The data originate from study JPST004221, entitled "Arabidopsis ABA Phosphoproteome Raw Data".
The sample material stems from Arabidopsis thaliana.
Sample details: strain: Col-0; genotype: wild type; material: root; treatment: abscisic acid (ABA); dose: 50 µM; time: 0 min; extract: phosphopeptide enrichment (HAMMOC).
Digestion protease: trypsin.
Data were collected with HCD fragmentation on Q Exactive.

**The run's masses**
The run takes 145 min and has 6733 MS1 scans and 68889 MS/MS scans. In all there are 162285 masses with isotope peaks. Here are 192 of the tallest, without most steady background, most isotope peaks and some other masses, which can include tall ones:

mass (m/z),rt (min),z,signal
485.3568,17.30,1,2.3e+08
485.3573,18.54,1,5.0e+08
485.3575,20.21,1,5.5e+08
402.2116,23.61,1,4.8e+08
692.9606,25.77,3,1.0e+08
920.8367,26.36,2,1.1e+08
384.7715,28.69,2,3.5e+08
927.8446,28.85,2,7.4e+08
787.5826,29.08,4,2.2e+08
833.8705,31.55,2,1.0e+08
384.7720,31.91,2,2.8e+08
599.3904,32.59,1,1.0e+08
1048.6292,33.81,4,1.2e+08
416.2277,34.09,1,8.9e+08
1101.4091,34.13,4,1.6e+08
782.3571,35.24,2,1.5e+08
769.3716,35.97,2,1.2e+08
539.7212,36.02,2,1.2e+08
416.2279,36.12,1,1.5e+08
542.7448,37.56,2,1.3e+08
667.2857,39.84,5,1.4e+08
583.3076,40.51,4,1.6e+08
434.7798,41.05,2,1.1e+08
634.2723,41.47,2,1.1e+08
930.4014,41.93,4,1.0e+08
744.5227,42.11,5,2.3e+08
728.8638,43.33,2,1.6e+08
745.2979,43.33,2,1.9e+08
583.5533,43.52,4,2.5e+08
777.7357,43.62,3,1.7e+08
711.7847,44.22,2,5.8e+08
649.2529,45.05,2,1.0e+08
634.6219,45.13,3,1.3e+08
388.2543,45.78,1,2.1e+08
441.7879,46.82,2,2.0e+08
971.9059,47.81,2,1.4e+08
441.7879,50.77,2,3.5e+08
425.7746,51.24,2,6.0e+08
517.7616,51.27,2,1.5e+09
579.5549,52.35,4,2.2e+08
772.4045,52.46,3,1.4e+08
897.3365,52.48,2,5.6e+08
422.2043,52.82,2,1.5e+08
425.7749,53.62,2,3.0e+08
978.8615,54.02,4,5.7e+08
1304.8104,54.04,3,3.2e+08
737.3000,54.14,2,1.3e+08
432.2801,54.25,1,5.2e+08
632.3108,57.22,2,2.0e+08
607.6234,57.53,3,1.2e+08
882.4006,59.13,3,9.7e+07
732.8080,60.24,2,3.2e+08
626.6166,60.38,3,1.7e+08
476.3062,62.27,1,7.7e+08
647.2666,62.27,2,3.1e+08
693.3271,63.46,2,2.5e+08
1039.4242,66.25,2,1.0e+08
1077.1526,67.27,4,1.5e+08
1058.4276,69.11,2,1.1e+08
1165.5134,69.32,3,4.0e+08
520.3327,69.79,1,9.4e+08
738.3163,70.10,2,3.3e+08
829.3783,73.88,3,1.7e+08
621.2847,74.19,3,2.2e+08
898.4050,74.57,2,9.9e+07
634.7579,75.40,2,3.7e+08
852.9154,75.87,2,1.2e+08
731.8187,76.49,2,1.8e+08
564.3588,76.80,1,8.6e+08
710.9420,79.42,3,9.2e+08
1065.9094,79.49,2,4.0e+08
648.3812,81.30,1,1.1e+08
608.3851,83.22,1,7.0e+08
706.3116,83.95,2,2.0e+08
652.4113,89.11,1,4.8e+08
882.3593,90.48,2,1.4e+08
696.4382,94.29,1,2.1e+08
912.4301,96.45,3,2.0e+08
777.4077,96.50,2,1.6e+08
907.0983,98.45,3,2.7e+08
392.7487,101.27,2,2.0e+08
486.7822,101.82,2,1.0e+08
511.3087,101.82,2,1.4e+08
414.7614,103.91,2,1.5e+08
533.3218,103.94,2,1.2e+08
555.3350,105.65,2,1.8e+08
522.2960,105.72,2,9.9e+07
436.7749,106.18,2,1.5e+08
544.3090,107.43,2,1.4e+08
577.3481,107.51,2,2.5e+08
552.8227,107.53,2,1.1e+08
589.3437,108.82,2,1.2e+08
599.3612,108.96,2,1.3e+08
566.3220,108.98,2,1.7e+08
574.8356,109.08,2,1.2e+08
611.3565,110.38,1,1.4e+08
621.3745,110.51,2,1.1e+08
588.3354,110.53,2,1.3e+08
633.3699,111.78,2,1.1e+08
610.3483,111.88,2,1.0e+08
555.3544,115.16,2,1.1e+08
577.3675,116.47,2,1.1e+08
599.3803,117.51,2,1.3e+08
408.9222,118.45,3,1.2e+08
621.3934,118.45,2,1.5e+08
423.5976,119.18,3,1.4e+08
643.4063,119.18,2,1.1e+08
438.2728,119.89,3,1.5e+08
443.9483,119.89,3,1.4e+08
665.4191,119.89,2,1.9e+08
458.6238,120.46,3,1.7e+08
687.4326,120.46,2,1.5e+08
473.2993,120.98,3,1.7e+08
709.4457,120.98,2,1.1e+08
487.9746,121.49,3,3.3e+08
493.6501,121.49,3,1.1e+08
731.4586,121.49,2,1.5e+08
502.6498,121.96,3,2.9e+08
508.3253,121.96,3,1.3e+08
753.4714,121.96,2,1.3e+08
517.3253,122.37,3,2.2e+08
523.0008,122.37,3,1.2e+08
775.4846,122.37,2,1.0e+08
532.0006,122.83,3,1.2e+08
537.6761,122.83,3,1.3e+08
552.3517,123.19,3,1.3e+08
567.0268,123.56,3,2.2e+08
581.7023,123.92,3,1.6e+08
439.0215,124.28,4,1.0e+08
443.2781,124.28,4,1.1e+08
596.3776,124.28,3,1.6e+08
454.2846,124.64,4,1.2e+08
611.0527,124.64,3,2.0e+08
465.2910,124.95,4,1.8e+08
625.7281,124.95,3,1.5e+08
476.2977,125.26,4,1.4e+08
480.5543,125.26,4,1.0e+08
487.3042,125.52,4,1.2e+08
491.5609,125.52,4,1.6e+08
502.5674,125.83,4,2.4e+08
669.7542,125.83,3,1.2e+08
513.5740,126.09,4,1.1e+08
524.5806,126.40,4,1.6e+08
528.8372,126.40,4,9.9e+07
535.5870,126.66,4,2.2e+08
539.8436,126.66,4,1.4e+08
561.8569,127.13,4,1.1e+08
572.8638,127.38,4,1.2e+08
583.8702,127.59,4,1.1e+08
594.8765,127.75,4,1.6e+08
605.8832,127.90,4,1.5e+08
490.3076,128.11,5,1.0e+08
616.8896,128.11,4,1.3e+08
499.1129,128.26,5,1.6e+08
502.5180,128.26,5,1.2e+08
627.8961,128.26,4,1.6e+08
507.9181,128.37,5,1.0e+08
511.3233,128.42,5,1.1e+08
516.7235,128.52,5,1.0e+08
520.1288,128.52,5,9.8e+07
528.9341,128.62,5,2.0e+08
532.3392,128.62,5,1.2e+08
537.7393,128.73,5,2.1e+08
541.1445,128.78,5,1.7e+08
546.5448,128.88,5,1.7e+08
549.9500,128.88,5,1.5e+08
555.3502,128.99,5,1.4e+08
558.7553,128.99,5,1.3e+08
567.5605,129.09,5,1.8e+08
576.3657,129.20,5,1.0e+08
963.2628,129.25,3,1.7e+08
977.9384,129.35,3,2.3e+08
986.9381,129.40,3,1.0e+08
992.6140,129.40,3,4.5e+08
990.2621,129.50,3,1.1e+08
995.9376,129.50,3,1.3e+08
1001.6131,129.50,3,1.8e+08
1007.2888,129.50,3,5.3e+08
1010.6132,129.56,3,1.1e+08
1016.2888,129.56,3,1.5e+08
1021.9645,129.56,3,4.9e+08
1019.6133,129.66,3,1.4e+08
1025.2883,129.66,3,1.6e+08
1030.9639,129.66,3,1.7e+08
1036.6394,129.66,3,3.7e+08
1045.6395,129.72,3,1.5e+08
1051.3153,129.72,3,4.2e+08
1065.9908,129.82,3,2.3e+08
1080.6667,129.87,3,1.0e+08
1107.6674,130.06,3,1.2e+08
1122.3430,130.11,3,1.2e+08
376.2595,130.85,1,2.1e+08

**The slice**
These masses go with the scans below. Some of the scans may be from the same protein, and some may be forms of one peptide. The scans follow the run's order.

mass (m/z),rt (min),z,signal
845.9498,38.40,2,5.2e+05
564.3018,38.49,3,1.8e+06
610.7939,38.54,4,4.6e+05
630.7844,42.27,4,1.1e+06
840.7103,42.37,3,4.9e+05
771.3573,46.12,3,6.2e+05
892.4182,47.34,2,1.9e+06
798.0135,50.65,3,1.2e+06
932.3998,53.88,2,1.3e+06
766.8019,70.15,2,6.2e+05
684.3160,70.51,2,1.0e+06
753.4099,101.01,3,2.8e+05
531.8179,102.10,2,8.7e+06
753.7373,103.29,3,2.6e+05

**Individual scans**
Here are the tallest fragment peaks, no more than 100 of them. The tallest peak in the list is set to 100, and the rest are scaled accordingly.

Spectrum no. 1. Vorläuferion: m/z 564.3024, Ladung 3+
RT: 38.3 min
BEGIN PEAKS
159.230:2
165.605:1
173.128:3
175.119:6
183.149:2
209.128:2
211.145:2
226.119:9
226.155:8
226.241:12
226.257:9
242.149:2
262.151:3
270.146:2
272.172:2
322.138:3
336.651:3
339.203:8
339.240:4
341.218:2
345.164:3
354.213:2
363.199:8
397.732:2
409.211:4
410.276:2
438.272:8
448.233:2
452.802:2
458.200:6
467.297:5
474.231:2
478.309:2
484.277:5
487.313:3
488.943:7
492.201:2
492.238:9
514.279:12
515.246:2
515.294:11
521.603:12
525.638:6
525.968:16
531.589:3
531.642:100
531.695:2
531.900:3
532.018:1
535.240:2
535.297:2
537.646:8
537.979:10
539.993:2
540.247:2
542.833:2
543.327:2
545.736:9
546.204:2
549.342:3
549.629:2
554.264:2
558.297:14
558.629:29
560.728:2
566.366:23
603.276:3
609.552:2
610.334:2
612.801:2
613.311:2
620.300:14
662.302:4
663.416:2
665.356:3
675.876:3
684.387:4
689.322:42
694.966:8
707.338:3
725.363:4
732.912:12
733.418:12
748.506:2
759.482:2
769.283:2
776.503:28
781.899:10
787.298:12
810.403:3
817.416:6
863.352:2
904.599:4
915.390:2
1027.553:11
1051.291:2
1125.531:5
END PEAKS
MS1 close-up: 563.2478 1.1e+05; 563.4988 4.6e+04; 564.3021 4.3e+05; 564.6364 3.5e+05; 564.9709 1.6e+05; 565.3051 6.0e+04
Peak identities: 175.119 [y1 +R] | 262.151 [y2 +S] | 363.199 [y3 +T] | 492.238 [y4 +E] | 620.300 [y5 +Q] | 787.298 [y6 +S[Phospho]] | 915.390 [y7 +K] | 458.200 [y7²⁺] | 1125.531 [y9 +PL] | 612.801 [y10²⁺ +V] | 781.899 [y13²⁺ +PQL] | 521.603 [y13³⁺] | 226.155 [b2 +KP] | 354.213 [b3 +Q] | 467.297 [b4 +L] | 566.366 [b5 +V] | 663.416 [b6 +P] | 776.503 [b7 +L] | 904.599 [b8 +K] | 452.802 [b8²⁺] | 474.231 [y4-H2O] | 603.276 [y5-NH3] | 689.322 [y6-H3PO4] | 769.283 [y6-H2O] | 345.164 [y6-H3PO4²⁺] | 817.416 [y7-H3PO4] | 409.211 [y7-H3PO4²⁺] | 1027.553 [y9-H3PO4] | 514.279 [y9-H3PO4²⁺] | 554.264 [y9-H2O²⁺] | 684.387 [y12-H3PO4²⁺] | 732.912 [y13-H3PO4²⁺] | 209.128 [b2-NH3] | 549.342 [b5-NH3] | 759.482 [b7-NH3] | 487.313 [b9-H3PO4²⁺] | 748.506 [a7] | 531.642 [parent-H3PO4³⁺] | 558.297 [parent-H2O³⁺] | 558.629 [parent-NH3³⁺] | 183.149 [int. PL-CO] | 211.145 [int. PL] | 226.119 [int. PQ] | 242.149 [int. QL] | 339.203 [int. PQL] | 339.240 [int. PLK] | 341.218 [int. QLV] | 438.272 [int. PQLV] | 733.418 [y13-H3PO4²⁺ M+1]
Top candidate: KPQLVPLKS[Phospho]QETSR
Confidence in the match: 0.99
Runners-up: none

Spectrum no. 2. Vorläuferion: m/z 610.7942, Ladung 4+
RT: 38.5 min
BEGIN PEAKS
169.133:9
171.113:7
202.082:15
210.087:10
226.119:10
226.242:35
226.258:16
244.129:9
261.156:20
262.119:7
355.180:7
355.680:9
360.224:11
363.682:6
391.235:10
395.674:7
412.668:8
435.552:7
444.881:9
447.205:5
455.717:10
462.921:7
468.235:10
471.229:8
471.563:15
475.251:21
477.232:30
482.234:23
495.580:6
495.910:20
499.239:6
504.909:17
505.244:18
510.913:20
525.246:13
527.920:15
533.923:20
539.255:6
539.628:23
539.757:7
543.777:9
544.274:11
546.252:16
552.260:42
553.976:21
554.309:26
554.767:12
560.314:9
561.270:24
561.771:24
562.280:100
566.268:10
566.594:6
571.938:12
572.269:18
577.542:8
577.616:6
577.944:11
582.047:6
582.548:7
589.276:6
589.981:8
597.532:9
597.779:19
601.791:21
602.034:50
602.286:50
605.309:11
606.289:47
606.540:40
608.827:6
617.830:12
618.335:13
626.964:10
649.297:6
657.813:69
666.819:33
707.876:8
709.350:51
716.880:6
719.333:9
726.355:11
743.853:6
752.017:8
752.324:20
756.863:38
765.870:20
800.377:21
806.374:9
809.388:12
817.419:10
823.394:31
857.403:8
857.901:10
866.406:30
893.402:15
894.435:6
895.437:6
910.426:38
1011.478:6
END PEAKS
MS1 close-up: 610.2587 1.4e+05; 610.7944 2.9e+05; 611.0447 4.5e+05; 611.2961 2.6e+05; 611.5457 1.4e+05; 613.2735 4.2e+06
Peak identities: 261.156 [y2 +NK] | 360.224 [y3 +V] | 475.251 [y4 +D] | 562.280 [y5 +S] | 709.350 [y6 +F] | 355.180 [y6²⁺] | 823.394 [y7 +N] | 910.426 [y8 +S] | 455.717 [y8²⁺] | 1011.478 [y9 +T] | 554.767 [y10²⁺ +P] | 244.129 [b2 +KD] | 412.668 [b6²⁺] | 525.246 [b8²⁺ +PK] | 666.819 [b11²⁺ +PVS] | 444.881 [b11³⁺] | 477.232 [b12³⁺ +P] | 765.870 [b13²⁺ +T] | 510.913 [b13³⁺] | 809.388 [b14²⁺ +S] | 866.406 [b15²⁺ +N] | 577.944 [b15³⁺] | 626.964 [b16³⁺ +F] | 544.274 [y5-H2O] | 806.374 [y7-NH3] | 893.402 [y8-NH3] | 447.205 [y8-NH3²⁺] | 546.252 [y10-NH3²⁺] | 589.276 [y11-H2O²⁺] | 226.119 [b2-H2O] | 726.355 [b6-H3PO4] | 363.682 [b6-H3PO4²⁺] | 617.830 [b11-H3PO4²⁺] | 657.813 [b11-H2O²⁺] | 716.880 [b13-H3PO4²⁺] | 756.863 [b13-H2O²⁺] | 800.377 [b14-H2O²⁺] | 817.419 [b15-H3PO4²⁺] | 857.403 [b15-H2O²⁺] | 857.901 [b15-NH3²⁺] | 606.289 [parent-H2O⁴⁺] | 606.540 [parent-NH3⁴⁺] | 202.082 [int. SN] | 262.119 [int. NF] | 618.335 [b11-H3PO4²⁺ M+1]
Top candidate: KDEQRS[Phospho]PKPVSPTSNFSDVNK
Confidence in the match: 0.95
Runners-up: none

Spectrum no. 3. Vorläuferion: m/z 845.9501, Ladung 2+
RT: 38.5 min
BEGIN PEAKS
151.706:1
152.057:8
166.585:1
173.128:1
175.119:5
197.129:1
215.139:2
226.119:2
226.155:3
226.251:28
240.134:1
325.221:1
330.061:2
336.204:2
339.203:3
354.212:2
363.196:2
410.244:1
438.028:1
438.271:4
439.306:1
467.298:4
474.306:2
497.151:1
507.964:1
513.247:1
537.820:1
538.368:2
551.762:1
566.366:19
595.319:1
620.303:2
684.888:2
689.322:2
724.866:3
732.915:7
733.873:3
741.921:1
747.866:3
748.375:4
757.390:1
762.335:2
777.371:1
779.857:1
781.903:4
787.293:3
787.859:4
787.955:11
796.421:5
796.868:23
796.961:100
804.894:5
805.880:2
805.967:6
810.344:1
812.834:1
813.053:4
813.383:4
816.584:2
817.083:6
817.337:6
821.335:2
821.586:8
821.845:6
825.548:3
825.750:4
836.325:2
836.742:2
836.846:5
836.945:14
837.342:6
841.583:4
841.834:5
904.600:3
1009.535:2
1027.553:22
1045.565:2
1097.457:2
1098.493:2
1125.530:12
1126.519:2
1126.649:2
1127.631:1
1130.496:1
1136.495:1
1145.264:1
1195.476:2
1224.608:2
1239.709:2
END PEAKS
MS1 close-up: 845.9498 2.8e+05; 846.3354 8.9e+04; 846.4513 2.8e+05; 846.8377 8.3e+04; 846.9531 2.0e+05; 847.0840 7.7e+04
Same neutral mass as scan 1, at another charge and at about the same time. The peaks in common include that scan's b5, b8, y1, y3, y5, y6, y9 and y13²⁺.
Peak identities: 175.119 [y1 +R] | 363.196 [y3 +TS] | 620.303 [y5 +QE] | 787.293 [y6 +S[Phospho]] | 1125.530 [y9 +PLK] | 1224.608 [y10 +V] | 781.903 [y13²⁺ +PQL] | 226.155 [b2 +KP] | 354.212 [b3 +Q] | 467.298 [b4 +L] | 566.366 [b5 +V] | 904.600 [b8 +PLK] | 689.322 [y6-H3PO4] | 1027.553 [y9-H3PO4] | 1239.709 [y11-H3PO4] | 724.866 [y12-NH3²⁺] | 732.915 [y13-H3PO4²⁺] | 336.204 [b3-H2O] | 439.306 [a4] | 538.368 [a5] | 796.961 [parent-H3PO4²⁺] | 836.945 [parent-H2O²⁺] | 197.129 [int. VP] | 226.119 [int. PQ] | 339.203 [int. PQL] | 438.271 [int. PQLV]
Top candidate: KPQLVPLKS[Phospho]QETSR
Confidence in the match: 0.98
Runners-up: none

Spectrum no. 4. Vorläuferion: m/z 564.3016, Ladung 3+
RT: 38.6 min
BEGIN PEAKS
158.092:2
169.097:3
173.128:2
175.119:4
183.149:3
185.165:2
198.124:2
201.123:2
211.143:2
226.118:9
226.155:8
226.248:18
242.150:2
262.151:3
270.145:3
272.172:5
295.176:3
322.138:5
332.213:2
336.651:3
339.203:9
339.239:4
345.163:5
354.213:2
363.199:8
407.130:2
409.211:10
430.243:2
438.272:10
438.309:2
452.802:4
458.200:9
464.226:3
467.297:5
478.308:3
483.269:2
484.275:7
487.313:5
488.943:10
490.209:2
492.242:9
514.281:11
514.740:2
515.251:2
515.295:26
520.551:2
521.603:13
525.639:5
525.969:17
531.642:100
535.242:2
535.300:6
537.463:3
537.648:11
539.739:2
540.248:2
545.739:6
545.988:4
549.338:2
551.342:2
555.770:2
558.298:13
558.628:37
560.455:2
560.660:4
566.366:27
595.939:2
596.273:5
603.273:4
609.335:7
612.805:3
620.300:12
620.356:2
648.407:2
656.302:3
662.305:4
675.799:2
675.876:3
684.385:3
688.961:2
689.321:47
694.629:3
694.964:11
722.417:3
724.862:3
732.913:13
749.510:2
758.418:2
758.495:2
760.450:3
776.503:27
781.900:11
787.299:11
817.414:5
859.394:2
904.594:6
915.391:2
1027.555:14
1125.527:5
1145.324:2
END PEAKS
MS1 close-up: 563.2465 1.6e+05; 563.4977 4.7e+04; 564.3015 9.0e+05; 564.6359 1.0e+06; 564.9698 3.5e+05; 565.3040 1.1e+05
Same precursor as scan 1 and at about the same time. Recurring here: that scan's y5, y6, y7, y7²⁺, y9, y10²⁺, y13²⁺ and y13³⁺.
Peak identities: 175.119 [y1 +R] | 262.151 [y2 +S] | 363.199 [y3 +T] | 492.242 [y4 +E] | 620.300 [y5 +Q] | 787.299 [y6 +S[Phospho]] | 915.391 [y7 +K] | 458.200 [y7²⁺] | 514.740 [y8²⁺ +L] | 1125.527 [y9 +P] | 612.805 [y10²⁺ +V] | 781.900 [y13²⁺ +PQL] | 521.603 [y13³⁺] | 226.155 [b2 +KP] | 354.213 [b3 +Q] | 467.297 [b4 +L] | 566.366 [b5 +V] | 332.213 [b6²⁺ +P] | 776.503 [b7 +L] | 904.594 [b8 +K] | 452.802 [b8²⁺] | 158.092 [y1-NH3] | 603.273 [y5-NH3] | 689.321 [y6-H3PO4] | 345.163 [y6-H3PO4²⁺] | 817.414 [y7-H3PO4] | 409.211 [y7-H3PO4²⁺] | 1027.555 [y9-H3PO4] | 514.281 [y9-H3PO4²⁺] | 620.356 [y11-H3PO4²⁺] | 684.385 [y12-H3PO4²⁺] | 724.862 [y12-NH3²⁺] | 732.913 [y13-H3PO4²⁺] | 169.097 [b3-NH3²⁺] | 549.338 [b5-NH3] | 758.495 [b7-H2O] | 487.313 [b9-H3PO4²⁺] | 551.342 [b10-H3PO4²⁺] | 531.642 [parent-H3PO4³⁺] | 558.298 [parent-H2O³⁺] | 558.628 [parent-NH3³⁺] | 183.149 [int. PL-CO] | 198.124 [int. PQ-CO] | 211.143 [int. PL] | 226.118 [int. PQ] | 242.150 [int. QL] | 339.203 [int. PQL] | 339.239 [int. PLK] | 438.272 [int. PQLV] | 438.309 [int. VPLK] | 648.407 [int. PQLVPL]
Top candidate: KPQLVPLKS[Phospho]QETSR
Confidence in the match: 0.99
Runners-up: none

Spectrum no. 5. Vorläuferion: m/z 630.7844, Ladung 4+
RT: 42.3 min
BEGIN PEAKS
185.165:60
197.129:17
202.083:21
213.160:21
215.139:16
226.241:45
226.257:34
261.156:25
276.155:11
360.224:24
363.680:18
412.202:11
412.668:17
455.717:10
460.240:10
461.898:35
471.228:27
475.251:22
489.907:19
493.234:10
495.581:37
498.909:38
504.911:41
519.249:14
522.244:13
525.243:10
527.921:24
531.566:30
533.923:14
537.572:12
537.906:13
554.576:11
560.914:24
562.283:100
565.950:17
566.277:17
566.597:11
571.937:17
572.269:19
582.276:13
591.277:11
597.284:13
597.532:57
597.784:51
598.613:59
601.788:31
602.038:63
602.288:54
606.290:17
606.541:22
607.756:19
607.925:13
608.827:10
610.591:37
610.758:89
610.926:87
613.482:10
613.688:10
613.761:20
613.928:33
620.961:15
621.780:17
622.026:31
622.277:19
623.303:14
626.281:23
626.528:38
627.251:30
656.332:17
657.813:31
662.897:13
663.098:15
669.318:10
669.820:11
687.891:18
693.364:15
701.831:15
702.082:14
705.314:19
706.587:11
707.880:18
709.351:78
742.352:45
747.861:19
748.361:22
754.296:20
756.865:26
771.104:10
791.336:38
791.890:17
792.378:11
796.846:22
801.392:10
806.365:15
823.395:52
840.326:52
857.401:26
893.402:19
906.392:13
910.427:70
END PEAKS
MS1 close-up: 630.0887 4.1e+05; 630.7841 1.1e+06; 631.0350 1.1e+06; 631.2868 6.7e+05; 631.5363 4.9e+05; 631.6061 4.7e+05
Compared with scan 2, this peptide measures about 79.96 Da heavier. Recurring here: that scan's y2, y3, y4, y5, y6, y7, y8 and y8²⁺. Shifted by that mass, divided by the ion's charge: scan 2's b13³⁺ to 537.572, b15²⁺ to 906.392.
Peak identities: 261.156 [y2 +NK] | 360.224 [y3 +V] | 475.251 [y4 +D] | 562.283 [y5 +S] | 709.351 [y6 +F] | 823.395 [y7 +N] | 412.202 [y7²⁺] | 910.427 [y8 +S] | 455.717 [y8²⁺] | 533.923 [y14³⁺] | 412.668 [b6²⁺] | 525.243 [b8²⁺ +PK] | 623.303 [b10²⁺ +PV] | 537.572 [b13³⁺ +S[Phospho]PT] | 906.392 [b15²⁺ +SN] | 806.365 [y7-NH3] | 893.402 [y8-NH3] | 363.680 [b6-H3PO4²⁺] | 657.813 [b11-H3PO4²⁺] | 756.865 [b13-H3PO4²⁺] | 796.846 [b13-H2O²⁺] | 857.401 [b15-H3PO4²⁺] | 606.290 [parent-H3PO4⁴⁺] | 626.281 [parent-H2O⁴⁺] | 626.528 [parent-NH3⁴⁺] | 537.906 [b13³⁺ M+1] | 606.541 [parent-H3PO4⁴⁺ M+1]
Top candidate: KDEQRS[Phospho]PKPVS[Phospho]PTSNFSDVNK
Confidence in the match: 0.98
Runners-up: none

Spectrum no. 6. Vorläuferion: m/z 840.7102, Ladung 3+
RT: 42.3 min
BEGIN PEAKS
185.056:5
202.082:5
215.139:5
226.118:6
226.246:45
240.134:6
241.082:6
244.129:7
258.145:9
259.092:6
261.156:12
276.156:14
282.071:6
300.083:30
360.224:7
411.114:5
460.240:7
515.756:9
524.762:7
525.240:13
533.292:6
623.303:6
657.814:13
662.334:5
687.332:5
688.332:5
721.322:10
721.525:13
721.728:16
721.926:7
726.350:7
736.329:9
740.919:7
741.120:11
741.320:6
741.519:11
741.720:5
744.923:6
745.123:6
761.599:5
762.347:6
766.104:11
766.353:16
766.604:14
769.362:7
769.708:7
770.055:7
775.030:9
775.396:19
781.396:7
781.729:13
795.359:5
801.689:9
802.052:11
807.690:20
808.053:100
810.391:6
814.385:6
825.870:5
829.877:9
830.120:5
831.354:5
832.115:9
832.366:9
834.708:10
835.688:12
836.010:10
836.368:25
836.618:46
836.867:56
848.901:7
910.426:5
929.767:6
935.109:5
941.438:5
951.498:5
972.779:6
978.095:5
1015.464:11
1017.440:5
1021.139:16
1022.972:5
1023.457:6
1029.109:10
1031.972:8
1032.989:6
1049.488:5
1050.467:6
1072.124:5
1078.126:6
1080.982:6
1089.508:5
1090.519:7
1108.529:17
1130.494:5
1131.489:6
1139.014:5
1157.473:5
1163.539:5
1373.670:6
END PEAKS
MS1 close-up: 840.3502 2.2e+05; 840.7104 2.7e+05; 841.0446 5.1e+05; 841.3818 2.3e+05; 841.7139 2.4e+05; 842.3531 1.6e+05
Same neutral mass as scan 5, in a different charge state and at about the same time. The peaks in common include that scan's b8²⁺, b10²⁺, y2, y3 and y8.
Peak identities: 261.156 [y2 +NK] | 360.224 [y3 +V] | 910.426 [y8] | 1108.529 [y10 +PT] | 736.329 [y13²⁺ +PVS[Phospho]] | 848.901 [y15²⁺ +PK] | 1139.014 [y19²⁺] | 244.129 [b2 +KD] | 1049.488 [b8] | 525.240 [b8²⁺] | 623.303 [b10²⁺ +PV] | 1023.457 [b17²⁺] | 1130.494 [b19²⁺ +DV] | 1090.519 [y10-H2O] | 1373.670 [y13-H3PO4] | 687.332 [y13-H3PO4²⁺] | 226.118 [b2-H2O] | 726.350 [b6-H3PO4] | 951.498 [b8-H3PO4] | 657.814 [b11-H3PO4²⁺] | 1031.972 [b18-H3PO4²⁺] | 808.053 [parent-H3PO4³⁺] | 834.708 [parent-H2O³⁺]
Top candidate: KDEQRS[Phospho]PKPVS[Phospho]PTSNFSDVNK
Confidence in the match: 0.90
Runners-up: none

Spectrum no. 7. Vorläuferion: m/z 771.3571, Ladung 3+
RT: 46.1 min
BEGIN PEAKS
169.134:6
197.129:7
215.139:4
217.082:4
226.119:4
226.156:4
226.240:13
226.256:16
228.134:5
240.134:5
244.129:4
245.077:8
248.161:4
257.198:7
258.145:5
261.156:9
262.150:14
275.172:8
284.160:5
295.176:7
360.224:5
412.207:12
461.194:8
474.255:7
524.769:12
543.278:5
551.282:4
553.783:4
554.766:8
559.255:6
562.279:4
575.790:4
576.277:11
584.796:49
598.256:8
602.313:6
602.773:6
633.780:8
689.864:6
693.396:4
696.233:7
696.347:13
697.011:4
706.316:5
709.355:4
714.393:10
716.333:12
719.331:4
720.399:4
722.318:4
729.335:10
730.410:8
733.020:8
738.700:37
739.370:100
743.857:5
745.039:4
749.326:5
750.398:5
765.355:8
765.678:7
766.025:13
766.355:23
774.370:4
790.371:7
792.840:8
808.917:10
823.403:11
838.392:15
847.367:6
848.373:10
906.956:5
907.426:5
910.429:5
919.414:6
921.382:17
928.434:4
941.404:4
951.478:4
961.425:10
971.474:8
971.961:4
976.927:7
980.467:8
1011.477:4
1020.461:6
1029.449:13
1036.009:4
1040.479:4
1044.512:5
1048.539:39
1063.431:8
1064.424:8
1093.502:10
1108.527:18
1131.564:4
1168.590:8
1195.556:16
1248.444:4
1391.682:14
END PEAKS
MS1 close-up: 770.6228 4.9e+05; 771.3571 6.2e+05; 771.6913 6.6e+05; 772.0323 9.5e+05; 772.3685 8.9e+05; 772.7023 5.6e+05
Relative to scan 2, the neutral mass is about 128.10 Da lighter. Shared peaks include scan 2's y2, y3, y5, y6, y7, y8, y9 and y10²⁺. Shifted by that mass, divided by the ion's charge: that scan's b8²⁺ to 461.194 (b7²⁺ here), b11²⁺ to 602.773 (b10²⁺ here).
Peak identities: 261.156 [y2 +NK] | 360.224 [y3 +V] | 562.279 [y5 +SD] | 709.355 [y6 +F] | 823.403 [y7 +N] | 412.207 [y7²⁺] | 910.429 [y8 +S] | 1011.477 [y9 +T] | 1108.527 [y10 +P] | 554.766 [y10²⁺] | 1195.556 [y11 +S] | 1391.682 [y13 +PV] | 696.347 [y13²⁺] | 808.917 [y15²⁺ +PK] | 733.020 [y19³⁺] | 245.077 [b2 +DE] | 696.233 [b5 +QRS[Phospho]] | 921.382 [b7 +PK] | 461.194 [b7²⁺] | 559.255 [b9²⁺ +PV] | 602.773 [b10²⁺ +S] | 919.414 [b16²⁺] | 976.927 [b17²⁺ +D] | 244.129 [y2-NH3] | 598.256 [b5-H3PO4] | 553.783 [b10-H3PO4²⁺] | 602.313 [b11-H3PO4²⁺] | 217.082 [a2] | 738.700 [parent-H3PO4³⁺] | 765.355 [parent-H2O³⁺] | 765.678 [parent-NH3³⁺] | 284.160 [int. PVS]
Top candidate: DEQRS[Phospho]PKPVSPTSNFSDVNK
Confidence in the match: 0.99
Runners-up: none

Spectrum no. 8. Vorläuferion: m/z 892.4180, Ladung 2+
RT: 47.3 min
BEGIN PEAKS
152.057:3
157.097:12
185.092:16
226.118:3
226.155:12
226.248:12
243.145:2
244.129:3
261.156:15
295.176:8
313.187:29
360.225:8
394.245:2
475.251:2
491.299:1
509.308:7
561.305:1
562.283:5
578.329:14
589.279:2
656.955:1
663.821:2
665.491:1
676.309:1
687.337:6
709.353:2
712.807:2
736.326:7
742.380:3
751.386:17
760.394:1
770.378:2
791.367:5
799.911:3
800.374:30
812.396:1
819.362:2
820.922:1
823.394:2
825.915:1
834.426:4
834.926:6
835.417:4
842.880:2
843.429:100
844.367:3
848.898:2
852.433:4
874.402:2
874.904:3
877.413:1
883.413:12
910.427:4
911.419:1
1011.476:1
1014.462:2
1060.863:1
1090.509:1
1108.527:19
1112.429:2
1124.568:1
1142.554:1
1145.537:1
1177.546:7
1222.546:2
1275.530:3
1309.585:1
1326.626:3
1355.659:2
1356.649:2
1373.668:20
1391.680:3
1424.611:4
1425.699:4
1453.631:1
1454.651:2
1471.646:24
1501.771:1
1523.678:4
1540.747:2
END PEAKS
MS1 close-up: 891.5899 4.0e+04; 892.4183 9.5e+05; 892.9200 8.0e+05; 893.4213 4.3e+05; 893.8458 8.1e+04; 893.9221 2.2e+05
Against scan 7, the neutral mass is about 528.23 Da lighter. Shared peaks include that scan's y2, y3, y5, y6, y7, y8, y9 and y10. Shifted by that mass, divided by the ion's charge: that scan's b17²⁺ to 712.807 (b13²⁺ here).
Peak identities: 261.156 [y2 +NK] | 360.225 [y3 +V] | 475.251 [y4 +D] | 562.283 [y5 +S] | 709.353 [y6 +F] | 823.394 [y7 +N] | 910.427 [y8 +S] | 1011.476 [y9 +T] | 1108.527 [y10 +P] | 1275.530 [y11 +S[Phospho]] | 1471.646 [y13 +PV] | 736.326 [y13²⁺] | 800.374 [y14²⁺ +K] | 848.898 [y15²⁺ +P] | 185.092 [b2 +SP] | 313.187 [b3 +K] | 509.308 [b5 +PV] | 676.309 [b6 +S[Phospho]] | 874.402 [b8 +PT] | 1222.546 [b11 +SNF] | 1309.585 [b12 +S] | 1424.611 [b13 +D] | 712.807 [b13²⁺] | 1523.678 [b14 +V] | 819.362 [b15²⁺ +N] | 243.145 [y2-H2O] | 244.129 [y2-NH3] | 1090.509 [y10-H2O] | 1177.546 [y11-H3PO4] | 589.279 [y11-H3PO4²⁺] | 1373.668 [y13-H3PO4] | 1453.631 [y13-H2O] | 687.337 [y13-H3PO4²⁺] | 1501.771 [y14-H3PO4] | 751.386 [y14-H3PO4²⁺] | 791.367 [y14-H2O²⁺] | 799.911 [y15-H3PO4²⁺] | 295.176 [b3-H2O] | 491.299 [b5-H2O] | 578.329 [b6-H3PO4] | 1124.568 [b11-H3PO4] | 1326.626 [b13-H3PO4] | 663.821 [b13-H3PO4²⁺] | 1425.699 [b14-H3PO4] | 770.378 [b15-H3PO4²⁺] | 157.097 [a2] | 843.429 [parent-H3PO4²⁺] | 883.413 [parent-H2O²⁺] | 226.155 [int. PK]
Top candidate: SPKPVS[Phospho]PTSNFSDVNK
Confidence in the match: 0.99
Runners-up: none

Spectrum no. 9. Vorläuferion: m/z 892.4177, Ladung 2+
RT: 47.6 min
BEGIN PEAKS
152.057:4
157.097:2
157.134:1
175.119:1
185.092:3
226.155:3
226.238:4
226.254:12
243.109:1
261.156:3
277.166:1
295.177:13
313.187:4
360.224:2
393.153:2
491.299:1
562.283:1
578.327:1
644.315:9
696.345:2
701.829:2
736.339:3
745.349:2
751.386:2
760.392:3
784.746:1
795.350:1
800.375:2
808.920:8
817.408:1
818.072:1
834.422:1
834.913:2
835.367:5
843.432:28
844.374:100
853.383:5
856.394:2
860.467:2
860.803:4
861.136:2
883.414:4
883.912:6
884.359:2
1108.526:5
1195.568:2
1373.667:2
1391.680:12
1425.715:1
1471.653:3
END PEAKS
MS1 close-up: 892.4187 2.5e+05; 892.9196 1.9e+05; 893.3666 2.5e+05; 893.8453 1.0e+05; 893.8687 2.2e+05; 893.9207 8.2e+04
Same precursor as scan 8 and at about the same time. A modification may sit on another residue here, which would move the fragments between the two sites. Shared peaks include scan 8's y2, y3, y5 and y10.
Peak identities: 261.156 [y2 +NK] | 360.224 [y3 +V] | 562.283 [y5 +SD] | 1108.526 [y10] | 1195.568 [y11 +S] | 1391.680 [y13 +PV] | 696.345 [y13²⁺] | 760.392 [y14²⁺ +K] | 808.920 [y15²⁺ +P] | 393.153 [b3 +S[Phospho]PK] | 1373.667 [y13-H2O] | 751.386 [y14-H2O²⁺] | 295.177 [b3-H3PO4] | 491.299 [b5-H3PO4] | 578.327 [b6-H3PO4] | 856.394 [b8-H2O] | 843.432 [parent-H3PO4²⁺] | 883.414 [parent-H2O²⁺] | 883.912 [parent-NH3²⁺]
Top candidate: S[Phospho]PKPVSPTSNFSDVNK
Confidence in the match: 0.98
Runners-up: none

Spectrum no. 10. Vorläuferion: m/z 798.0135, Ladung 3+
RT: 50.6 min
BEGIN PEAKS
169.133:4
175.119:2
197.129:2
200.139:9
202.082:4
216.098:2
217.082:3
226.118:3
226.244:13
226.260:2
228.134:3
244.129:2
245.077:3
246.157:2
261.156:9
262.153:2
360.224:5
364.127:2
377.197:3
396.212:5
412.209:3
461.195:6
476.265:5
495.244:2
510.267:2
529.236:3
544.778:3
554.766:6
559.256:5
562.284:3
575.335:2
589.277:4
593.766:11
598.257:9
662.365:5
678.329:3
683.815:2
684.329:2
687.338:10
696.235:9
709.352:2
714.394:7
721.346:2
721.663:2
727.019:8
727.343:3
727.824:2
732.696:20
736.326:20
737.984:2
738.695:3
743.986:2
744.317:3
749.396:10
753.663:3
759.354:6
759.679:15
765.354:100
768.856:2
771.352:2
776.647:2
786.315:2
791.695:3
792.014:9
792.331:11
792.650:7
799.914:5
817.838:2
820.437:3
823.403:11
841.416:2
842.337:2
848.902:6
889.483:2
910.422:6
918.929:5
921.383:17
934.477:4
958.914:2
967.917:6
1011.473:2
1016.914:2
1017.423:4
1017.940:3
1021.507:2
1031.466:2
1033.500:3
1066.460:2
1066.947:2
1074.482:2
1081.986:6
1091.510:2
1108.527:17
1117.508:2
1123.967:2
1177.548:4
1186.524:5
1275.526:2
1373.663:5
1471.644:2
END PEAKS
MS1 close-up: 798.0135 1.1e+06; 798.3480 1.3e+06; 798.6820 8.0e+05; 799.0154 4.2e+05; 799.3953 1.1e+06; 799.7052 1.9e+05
Against scan 7, this peptide measures about 79.97 Da heavier. The peaks in common include that scan's y3, y5, y6, y7, y8, y9, y10 and y10²⁺. Moved by the same mass, divided by the ion's charge: that scan's b17²⁺ to 1016.914, y11 to 1275.526, y13 to 1471.644, y13²⁺ to 736.326, y15²⁺ to 848.902.
Peak identities: 261.156 [y2 +NK] | 360.224 [y3 +V] | 562.284 [y5 +SD] | 709.352 [y6 +F] | 823.403 [y7 +N] | 910.422 [y8 +S] | 1011.473 [y9 +T] | 1108.527 [y10 +P] | 554.766 [y10²⁺] | 1275.526 [y11 +S[Phospho]] | 1471.644 [y13 +PV] | 736.326 [y13²⁺] | 848.902 [y15²⁺ +PK] | 1074.482 [y18²⁺ +QRS[Phospho]] | 245.077 [b2 +DE] | 529.236 [b4 +QR] | 696.235 [b5 +S[Phospho]] | 921.383 [b7 +PK] | 461.195 [b7²⁺] | 1117.508 [b9 +PV] | 559.256 [b9²⁺] | 842.337 [b14²⁺] | 1016.914 [b17²⁺ +FSD] | 244.129 [y2-NH3] | 1091.510 [y10-NH3] | 1177.548 [y11-H3PO4] | 589.277 [y11-H3PO4²⁺] | 1373.663 [y13-H3PO4] | 687.338 [y13-H3PO4²⁺] | 799.914 [y15-H3PO4²⁺] | 598.257 [b5-H3PO4] | 510.267 [b9-H3PO4²⁺] | 1186.524 [b10-H3PO4] | 593.766 [b10-H3PO4²⁺] | 967.917 [b17-H3PO4²⁺] | 217.082 [a2] | 765.354 [parent-H3PO4³⁺] | 792.014 [parent-H2O³⁺] | 792.331 [parent-NH3³⁺] | 169.133 [int. PV-CO] | 197.129 [int. PV] | 202.082 [int. SN] | 364.127 [int. PVS[Phospho]] | 1017.423 [b17²⁺ M+1]
Top candidate: DEQRS[Phospho]PKPVS[Phospho]PTSNFSDVNK
Confidence in the match: 0.99
Runners-up: none

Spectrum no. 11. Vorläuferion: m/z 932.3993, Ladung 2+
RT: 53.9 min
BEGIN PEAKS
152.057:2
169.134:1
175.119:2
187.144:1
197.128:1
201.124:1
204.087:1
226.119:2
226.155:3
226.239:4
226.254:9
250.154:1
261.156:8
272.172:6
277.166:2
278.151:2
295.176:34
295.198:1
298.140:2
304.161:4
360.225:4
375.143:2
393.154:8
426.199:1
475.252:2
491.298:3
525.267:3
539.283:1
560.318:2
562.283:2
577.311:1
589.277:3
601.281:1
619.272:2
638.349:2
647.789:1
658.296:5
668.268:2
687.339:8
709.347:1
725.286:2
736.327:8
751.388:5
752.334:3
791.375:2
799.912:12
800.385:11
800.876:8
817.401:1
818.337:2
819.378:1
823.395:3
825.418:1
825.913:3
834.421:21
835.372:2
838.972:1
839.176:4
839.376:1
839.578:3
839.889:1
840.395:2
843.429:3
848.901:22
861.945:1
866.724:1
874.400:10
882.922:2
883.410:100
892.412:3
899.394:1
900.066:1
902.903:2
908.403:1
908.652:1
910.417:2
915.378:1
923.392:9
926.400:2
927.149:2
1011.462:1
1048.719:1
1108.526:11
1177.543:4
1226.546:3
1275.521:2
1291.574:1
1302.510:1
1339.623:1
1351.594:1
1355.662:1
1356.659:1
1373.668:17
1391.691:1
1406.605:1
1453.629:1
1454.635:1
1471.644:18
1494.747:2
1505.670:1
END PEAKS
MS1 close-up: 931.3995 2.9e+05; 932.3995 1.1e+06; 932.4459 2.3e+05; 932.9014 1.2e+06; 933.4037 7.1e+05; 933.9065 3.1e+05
Against scan 8, the neutral mass is about 79.96 Da heavier. The peaks in common include scan 8's y6, y7, y8, y10, y11, y13, y13²⁺ and y15²⁺. Shifted by that mass: scan 8's b3 to 393.154, b5 to 589.277, b11 to 1302.510.
Peak identities: 261.156 [y2 +NK] | 360.225 [y3 +V] | 475.252 [y4 +D] | 562.283 [y5 +S] | 709.347 [y6 +F] | 823.395 [y7 +N] | 910.417 [y8 +S] | 1108.526 [y10 +PT] | 1275.521 [y11 +S[Phospho]] | 1471.644 [y13 +PV] | 736.327 [y13²⁺] | 848.901 [y15²⁺ +PK] | 393.154 [b3 +S[Phospho]PK] | 589.277 [b5 +PV] | 1302.510 [b11] | 892.412 [y8-H2O] | 1177.543 [y11-H3PO4] | 1373.668 [y13-H3PO4] | 1453.629 [y13-H2O] | 687.339 [y13-H3PO4²⁺] | 751.388 [y14-H3PO4²⁺] | 791.375 [y14-H2O²⁺] | 799.912 [y15-H3PO4²⁺] | 839.889 [y15-H2O²⁺] | 840.395 [y15-NH3²⁺] | 295.176 [b3-H3PO4] | 375.143 [b3-H2O] | 491.298 [b5-H3PO4] | 658.296 [b6-H3PO4] | 1291.574 [b12-H3PO4] | 1406.605 [b13-H3PO4] | 1505.670 [b14-H3PO4] | 883.410 [parent-H3PO4²⁺] | 923.392 [parent-H2O²⁺] | 169.134 [int. PV-CO] | 197.128 [int. PV] | 226.155 [int. PK] | 1454.635 [y13-H2O M+1]
Top candidate: S[Phospho]PKPVS[Phospho]PTSNFSDVNK
Confidence in the match: 0.99
Runners-up: none

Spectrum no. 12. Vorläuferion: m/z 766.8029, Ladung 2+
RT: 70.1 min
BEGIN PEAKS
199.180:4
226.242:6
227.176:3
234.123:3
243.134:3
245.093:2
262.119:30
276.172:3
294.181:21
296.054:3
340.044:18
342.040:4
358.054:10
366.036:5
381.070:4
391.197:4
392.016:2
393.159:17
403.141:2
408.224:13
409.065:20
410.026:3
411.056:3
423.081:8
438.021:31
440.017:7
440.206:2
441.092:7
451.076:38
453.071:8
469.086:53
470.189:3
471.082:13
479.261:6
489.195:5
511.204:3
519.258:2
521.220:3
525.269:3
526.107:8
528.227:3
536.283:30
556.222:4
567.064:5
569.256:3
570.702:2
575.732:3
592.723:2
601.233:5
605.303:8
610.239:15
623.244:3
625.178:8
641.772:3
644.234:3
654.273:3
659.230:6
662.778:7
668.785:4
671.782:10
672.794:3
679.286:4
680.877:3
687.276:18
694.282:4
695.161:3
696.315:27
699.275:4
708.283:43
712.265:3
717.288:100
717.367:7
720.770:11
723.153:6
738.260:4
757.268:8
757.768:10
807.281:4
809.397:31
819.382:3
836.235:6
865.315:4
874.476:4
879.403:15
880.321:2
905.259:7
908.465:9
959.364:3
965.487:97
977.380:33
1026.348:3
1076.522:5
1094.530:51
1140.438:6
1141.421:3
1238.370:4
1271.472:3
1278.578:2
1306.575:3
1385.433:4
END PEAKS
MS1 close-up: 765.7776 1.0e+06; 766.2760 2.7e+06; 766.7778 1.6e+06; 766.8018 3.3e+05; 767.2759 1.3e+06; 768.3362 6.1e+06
Peak identities: 623.244 [y5] | 880.321 [y7 +PC[Carbamidomethyl]] | 977.380 [y8 +P] | 489.195 [y8²⁺] | 1140.438 [y9 +Y] | 262.119 [b2 +FN] | 393.159 [b3 +M] | 556.222 [b4 +Y] | 1271.472 [b10] | 525.269 [y5-H3PO4] | 879.403 [y8-H3PO4] | 959.364 [y8-H2O] | 440.206 [y8-H3PO4²⁺] | 245.093 [b2-NH3] | 234.123 [a2] | 528.227 [a4]
Top candidate: FNMYPPC[Carbamidomethyl]PS[Phospho]PDK
Confidence in the match: 0.90
Runners-up: none

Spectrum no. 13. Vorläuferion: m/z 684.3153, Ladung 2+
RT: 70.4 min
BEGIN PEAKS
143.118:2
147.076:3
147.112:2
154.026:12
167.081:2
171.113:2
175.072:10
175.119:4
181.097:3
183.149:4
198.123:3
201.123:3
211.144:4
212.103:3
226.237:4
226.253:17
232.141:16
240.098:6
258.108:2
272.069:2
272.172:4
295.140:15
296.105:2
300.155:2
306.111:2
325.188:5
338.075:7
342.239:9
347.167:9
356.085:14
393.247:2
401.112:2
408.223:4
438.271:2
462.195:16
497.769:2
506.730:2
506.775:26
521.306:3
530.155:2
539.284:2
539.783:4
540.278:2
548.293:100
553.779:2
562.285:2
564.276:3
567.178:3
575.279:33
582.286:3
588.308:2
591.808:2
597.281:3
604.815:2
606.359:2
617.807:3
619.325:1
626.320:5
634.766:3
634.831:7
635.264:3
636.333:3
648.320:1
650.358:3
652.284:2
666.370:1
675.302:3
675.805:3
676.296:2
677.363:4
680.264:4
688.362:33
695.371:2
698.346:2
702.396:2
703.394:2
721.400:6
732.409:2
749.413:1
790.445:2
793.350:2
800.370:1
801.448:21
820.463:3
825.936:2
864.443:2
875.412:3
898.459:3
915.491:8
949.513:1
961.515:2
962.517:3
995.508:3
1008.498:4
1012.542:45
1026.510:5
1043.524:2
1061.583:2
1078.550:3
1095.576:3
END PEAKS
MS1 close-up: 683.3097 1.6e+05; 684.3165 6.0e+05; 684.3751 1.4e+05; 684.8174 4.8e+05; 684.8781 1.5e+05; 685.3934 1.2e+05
Peak identities: 175.119 [y1 +R] | 232.141 [y2 +G] | 347.167 [y3 +D] | 462.195 [y4 +D] | 575.279 [y5 +L] | 688.362 [y6 +L] | 801.448 [y7 +L] | 915.491 [y8 +N] | 1012.542 [y9 +P] | 506.775 [y9²⁺] | 597.281 [y10²⁺ +T[Phospho]] | 175.072 [b2 +SS] | 356.085 [b3 +T[Phospho]] | 567.178 [b5 +PN] | 680.264 [b6 +L] | 793.350 [b7 +L] | 898.459 [y8-NH3] | 995.508 [y9-NH3] | 497.769 [y9-H2O²⁺] | 1095.576 [y10-H3PO4] | 548.293 [y10-H3PO4²⁺] | 591.808 [y11-H3PO4²⁺] | 258.108 [b3-H3PO4] | 338.075 [b3-H2O] | 582.286 [b6-H3PO4] | 695.371 [b7-H3PO4] | 147.076 [a2] | 675.302 [parent-H2O²⁺] | 675.805 [parent-NH3²⁺] | 212.103 [int. PN] | 325.188 [int. PNL] | 438.271 [int. PNLL]
Top candidate: SST[Phospho]PNLLLDDGR
Confidence in the match: 0.99
Runners-up: none

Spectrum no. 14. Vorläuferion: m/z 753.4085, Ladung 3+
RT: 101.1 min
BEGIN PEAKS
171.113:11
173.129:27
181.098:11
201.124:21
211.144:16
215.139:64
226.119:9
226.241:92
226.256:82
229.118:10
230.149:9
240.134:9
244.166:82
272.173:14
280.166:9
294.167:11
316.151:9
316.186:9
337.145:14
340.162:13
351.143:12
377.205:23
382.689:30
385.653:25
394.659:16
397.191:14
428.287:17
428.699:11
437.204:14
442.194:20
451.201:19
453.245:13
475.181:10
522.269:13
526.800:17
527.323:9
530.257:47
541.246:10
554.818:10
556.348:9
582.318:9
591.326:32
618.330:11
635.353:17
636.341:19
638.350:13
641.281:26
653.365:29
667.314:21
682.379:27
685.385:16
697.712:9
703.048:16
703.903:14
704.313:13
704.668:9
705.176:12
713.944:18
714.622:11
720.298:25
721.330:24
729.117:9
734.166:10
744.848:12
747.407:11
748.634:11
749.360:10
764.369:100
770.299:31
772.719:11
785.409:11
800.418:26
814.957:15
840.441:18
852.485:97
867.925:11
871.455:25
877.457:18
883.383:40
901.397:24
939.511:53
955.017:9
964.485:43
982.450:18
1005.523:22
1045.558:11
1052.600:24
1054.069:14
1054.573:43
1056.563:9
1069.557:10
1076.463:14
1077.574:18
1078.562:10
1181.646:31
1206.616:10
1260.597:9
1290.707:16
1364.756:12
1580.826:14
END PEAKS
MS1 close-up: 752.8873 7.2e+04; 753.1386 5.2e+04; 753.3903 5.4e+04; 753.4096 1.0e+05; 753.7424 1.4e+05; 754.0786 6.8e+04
Peak identities: 530.257 [y5] | 667.314 [y6 +H] | 764.369 [y7 +P] | 382.689 [y7²⁺] | 877.457 [y8 +L] | 964.485 [y9 +S] | 1077.574 [y10 +L] | 1206.616 [y11 +E] | 814.957 [y15²⁺] | 840.441 [b8] | 939.511 [b9 +V] | 1052.600 [b10 +I] | 526.800 [b10²⁺] | 1181.646 [b11 +E] | 591.326 [b11²⁺] | 1056.563 [b20²⁺] | 582.318 [b11-H2O²⁺] | 682.379 [b13-H2O²⁺] | 747.407 [parent-H2O³⁺]
Top candidate: DDGTLKPLVIELSLPHPNGDK
Confidence in the match: 0.99
Runners-up: none

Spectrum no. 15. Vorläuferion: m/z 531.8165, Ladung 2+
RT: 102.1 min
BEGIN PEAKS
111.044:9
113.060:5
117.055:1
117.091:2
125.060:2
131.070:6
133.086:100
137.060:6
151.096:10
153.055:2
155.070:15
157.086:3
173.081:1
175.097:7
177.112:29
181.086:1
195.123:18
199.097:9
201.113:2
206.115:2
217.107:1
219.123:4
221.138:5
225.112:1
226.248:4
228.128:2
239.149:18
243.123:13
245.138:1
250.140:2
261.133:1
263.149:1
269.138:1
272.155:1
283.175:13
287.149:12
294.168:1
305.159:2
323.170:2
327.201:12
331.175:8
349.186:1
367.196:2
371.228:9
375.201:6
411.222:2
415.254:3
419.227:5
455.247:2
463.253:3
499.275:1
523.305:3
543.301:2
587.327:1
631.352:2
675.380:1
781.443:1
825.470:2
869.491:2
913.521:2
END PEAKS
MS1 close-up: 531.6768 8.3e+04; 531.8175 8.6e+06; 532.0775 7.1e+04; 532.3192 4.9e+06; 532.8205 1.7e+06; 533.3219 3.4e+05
Peak identities: no ion series assigned
Top candidate: none found

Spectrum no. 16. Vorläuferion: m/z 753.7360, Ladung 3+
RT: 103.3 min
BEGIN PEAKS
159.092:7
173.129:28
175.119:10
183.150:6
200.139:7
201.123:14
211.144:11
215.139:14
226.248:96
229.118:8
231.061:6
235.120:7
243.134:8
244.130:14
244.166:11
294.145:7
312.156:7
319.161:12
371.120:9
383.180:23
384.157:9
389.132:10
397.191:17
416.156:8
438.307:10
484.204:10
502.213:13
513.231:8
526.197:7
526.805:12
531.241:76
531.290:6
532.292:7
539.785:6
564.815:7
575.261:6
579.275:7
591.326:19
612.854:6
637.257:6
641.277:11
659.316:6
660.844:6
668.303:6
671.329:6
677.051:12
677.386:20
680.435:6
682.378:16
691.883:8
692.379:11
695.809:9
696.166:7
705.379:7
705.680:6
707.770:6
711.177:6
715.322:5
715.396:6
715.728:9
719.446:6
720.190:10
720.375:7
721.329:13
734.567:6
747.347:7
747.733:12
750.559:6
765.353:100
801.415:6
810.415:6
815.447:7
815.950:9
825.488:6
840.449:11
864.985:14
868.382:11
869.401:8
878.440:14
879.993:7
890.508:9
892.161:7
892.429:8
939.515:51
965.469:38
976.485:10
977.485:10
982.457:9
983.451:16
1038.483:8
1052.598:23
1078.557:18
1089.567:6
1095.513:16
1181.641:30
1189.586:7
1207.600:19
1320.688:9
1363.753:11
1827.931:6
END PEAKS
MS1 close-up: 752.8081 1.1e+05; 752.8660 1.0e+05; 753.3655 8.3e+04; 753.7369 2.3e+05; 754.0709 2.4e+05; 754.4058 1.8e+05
Relative to scan 14, this peptide measures about 0.98 Da heavier. Shared peaks include that scan's b8, b9, b10, b10²⁺, b11 and b11²⁺. Moved by the same mass, divided by the ion's charge: that scan's y5 to 531.241, y6 to 668.303, y7 to 765.353, y7²⁺ to 383.180, y8 to 878.440.
Peak identities: 319.161 [y3 +GDK] | 531.241 [y5 +PN[Deamidated]] | 668.303 [y6 +H] | 765.353 [y7 +P] | 383.180 [y7²⁺] | 878.440 [y8 +L] | 965.469 [y9 +S] | 1078.557 [y10 +L] | 539.785 [y10²⁺] | 1207.600 [y11 +E] | 1320.688 [y12 +I] | 660.844 [y12²⁺] | 815.447 [y15²⁺ +PLV] | 677.051 [y19³⁺] | 715.396 [y20³⁺ +D] | 231.061 [b2 +DD] | 389.132 [b4 +GT] | 502.213 [b5 +L] | 840.449 [b8 +KPL] | 939.515 [b9 +V] | 1052.598 [b10 +I] | 526.805 [b10²⁺] | 1181.641 [b11 +E] | 591.326 [b11²⁺] | 864.985 [b16²⁺] | 244.130 [y2-H2O] | 513.231 [y5-H2O] | 747.347 [y7-H2O] | 1189.586 [y11-H2O] | 371.120 [b4-H2O] | 484.204 [b5-H2O] | 1363.753 [b13-H2O] | 682.378 [b13-H2O²⁺] | 747.733 [parent-H2O³⁺] | 173.129 [int. LS-CO] | 183.150 [int. PL-CO] | 201.123 [int. LS] | 211.144 [int. PL] | 215.139 [int. TL] | 235.120 [int. PH] | 243.134 [int. IE] | 438.307 [int. KPLV] | 677.386 [y19³⁺ M+1] | 715.728 [y20³⁺ M+1] | 815.950 [y15²⁺ M+1]
Top candidate: DDGTLKPLVIELSLPHPN[Deamidated]GDK
Confidence in the match: 0.98
Runners-up: none

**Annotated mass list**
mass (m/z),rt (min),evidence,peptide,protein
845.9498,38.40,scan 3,KPQLVPLKS[Phospho]QETSR,PCRK2
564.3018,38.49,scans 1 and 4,KPQLVPLKS[Phospho]QETSR,PCRK2
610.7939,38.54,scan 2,KDEQRS[Phospho]PKPVSPTSNFSDVNK,PCRK2
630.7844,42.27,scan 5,KDEQRS[Phospho]PKPVS[Phospho]PTSNFSDVNK,PCRK2
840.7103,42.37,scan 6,KDEQRS[Phospho]PKPVS[Phospho]PTSNFSDVNK,PCRK2
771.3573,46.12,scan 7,DEQRS[Phospho]PKPVSPTSNFSDVNK,PCRK2
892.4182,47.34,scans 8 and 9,SPKPVS[Phospho]PTSNFSDVNK,PCRK2
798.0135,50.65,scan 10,DEQRS[Phospho]PKPVS[Phospho]PTSNFSDVNK,PCRK2
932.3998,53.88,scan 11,S[Phospho]PKPVS[Phospho]PTSNFSDVNK,PCRK2
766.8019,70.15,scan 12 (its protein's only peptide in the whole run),FNMYPPC[Carbamidomethyl]PS[Phospho]PDK,2-oxoglutarate (2OG) and Fe(II)-dependent oxygenase superfamily protein (Q84K82) (rests on one peptide)
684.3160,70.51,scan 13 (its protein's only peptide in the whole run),SST[Phospho]PNLLLDDGR,EZA1 (rests on one peptide)
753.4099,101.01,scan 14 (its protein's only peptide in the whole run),DDGTLKPLVIELSLPHPNGDK,LOX1 (rests on one peptide)
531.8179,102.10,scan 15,unassigned,-
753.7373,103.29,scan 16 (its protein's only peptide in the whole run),DDGTLKPLVIELSLPHPN[Deamidated]GDK,LOX1 (rests on one peptide)

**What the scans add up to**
- Scans 1, 2, 3, 4, 5, 6, 7, 8, 9, 10 and 11: 4 peptides of Serine/threonine-protein kinase PCRK2 (PCRK2, Q9LZF8). These scans cover residues 12-32 and 377-390 of its 420 residues.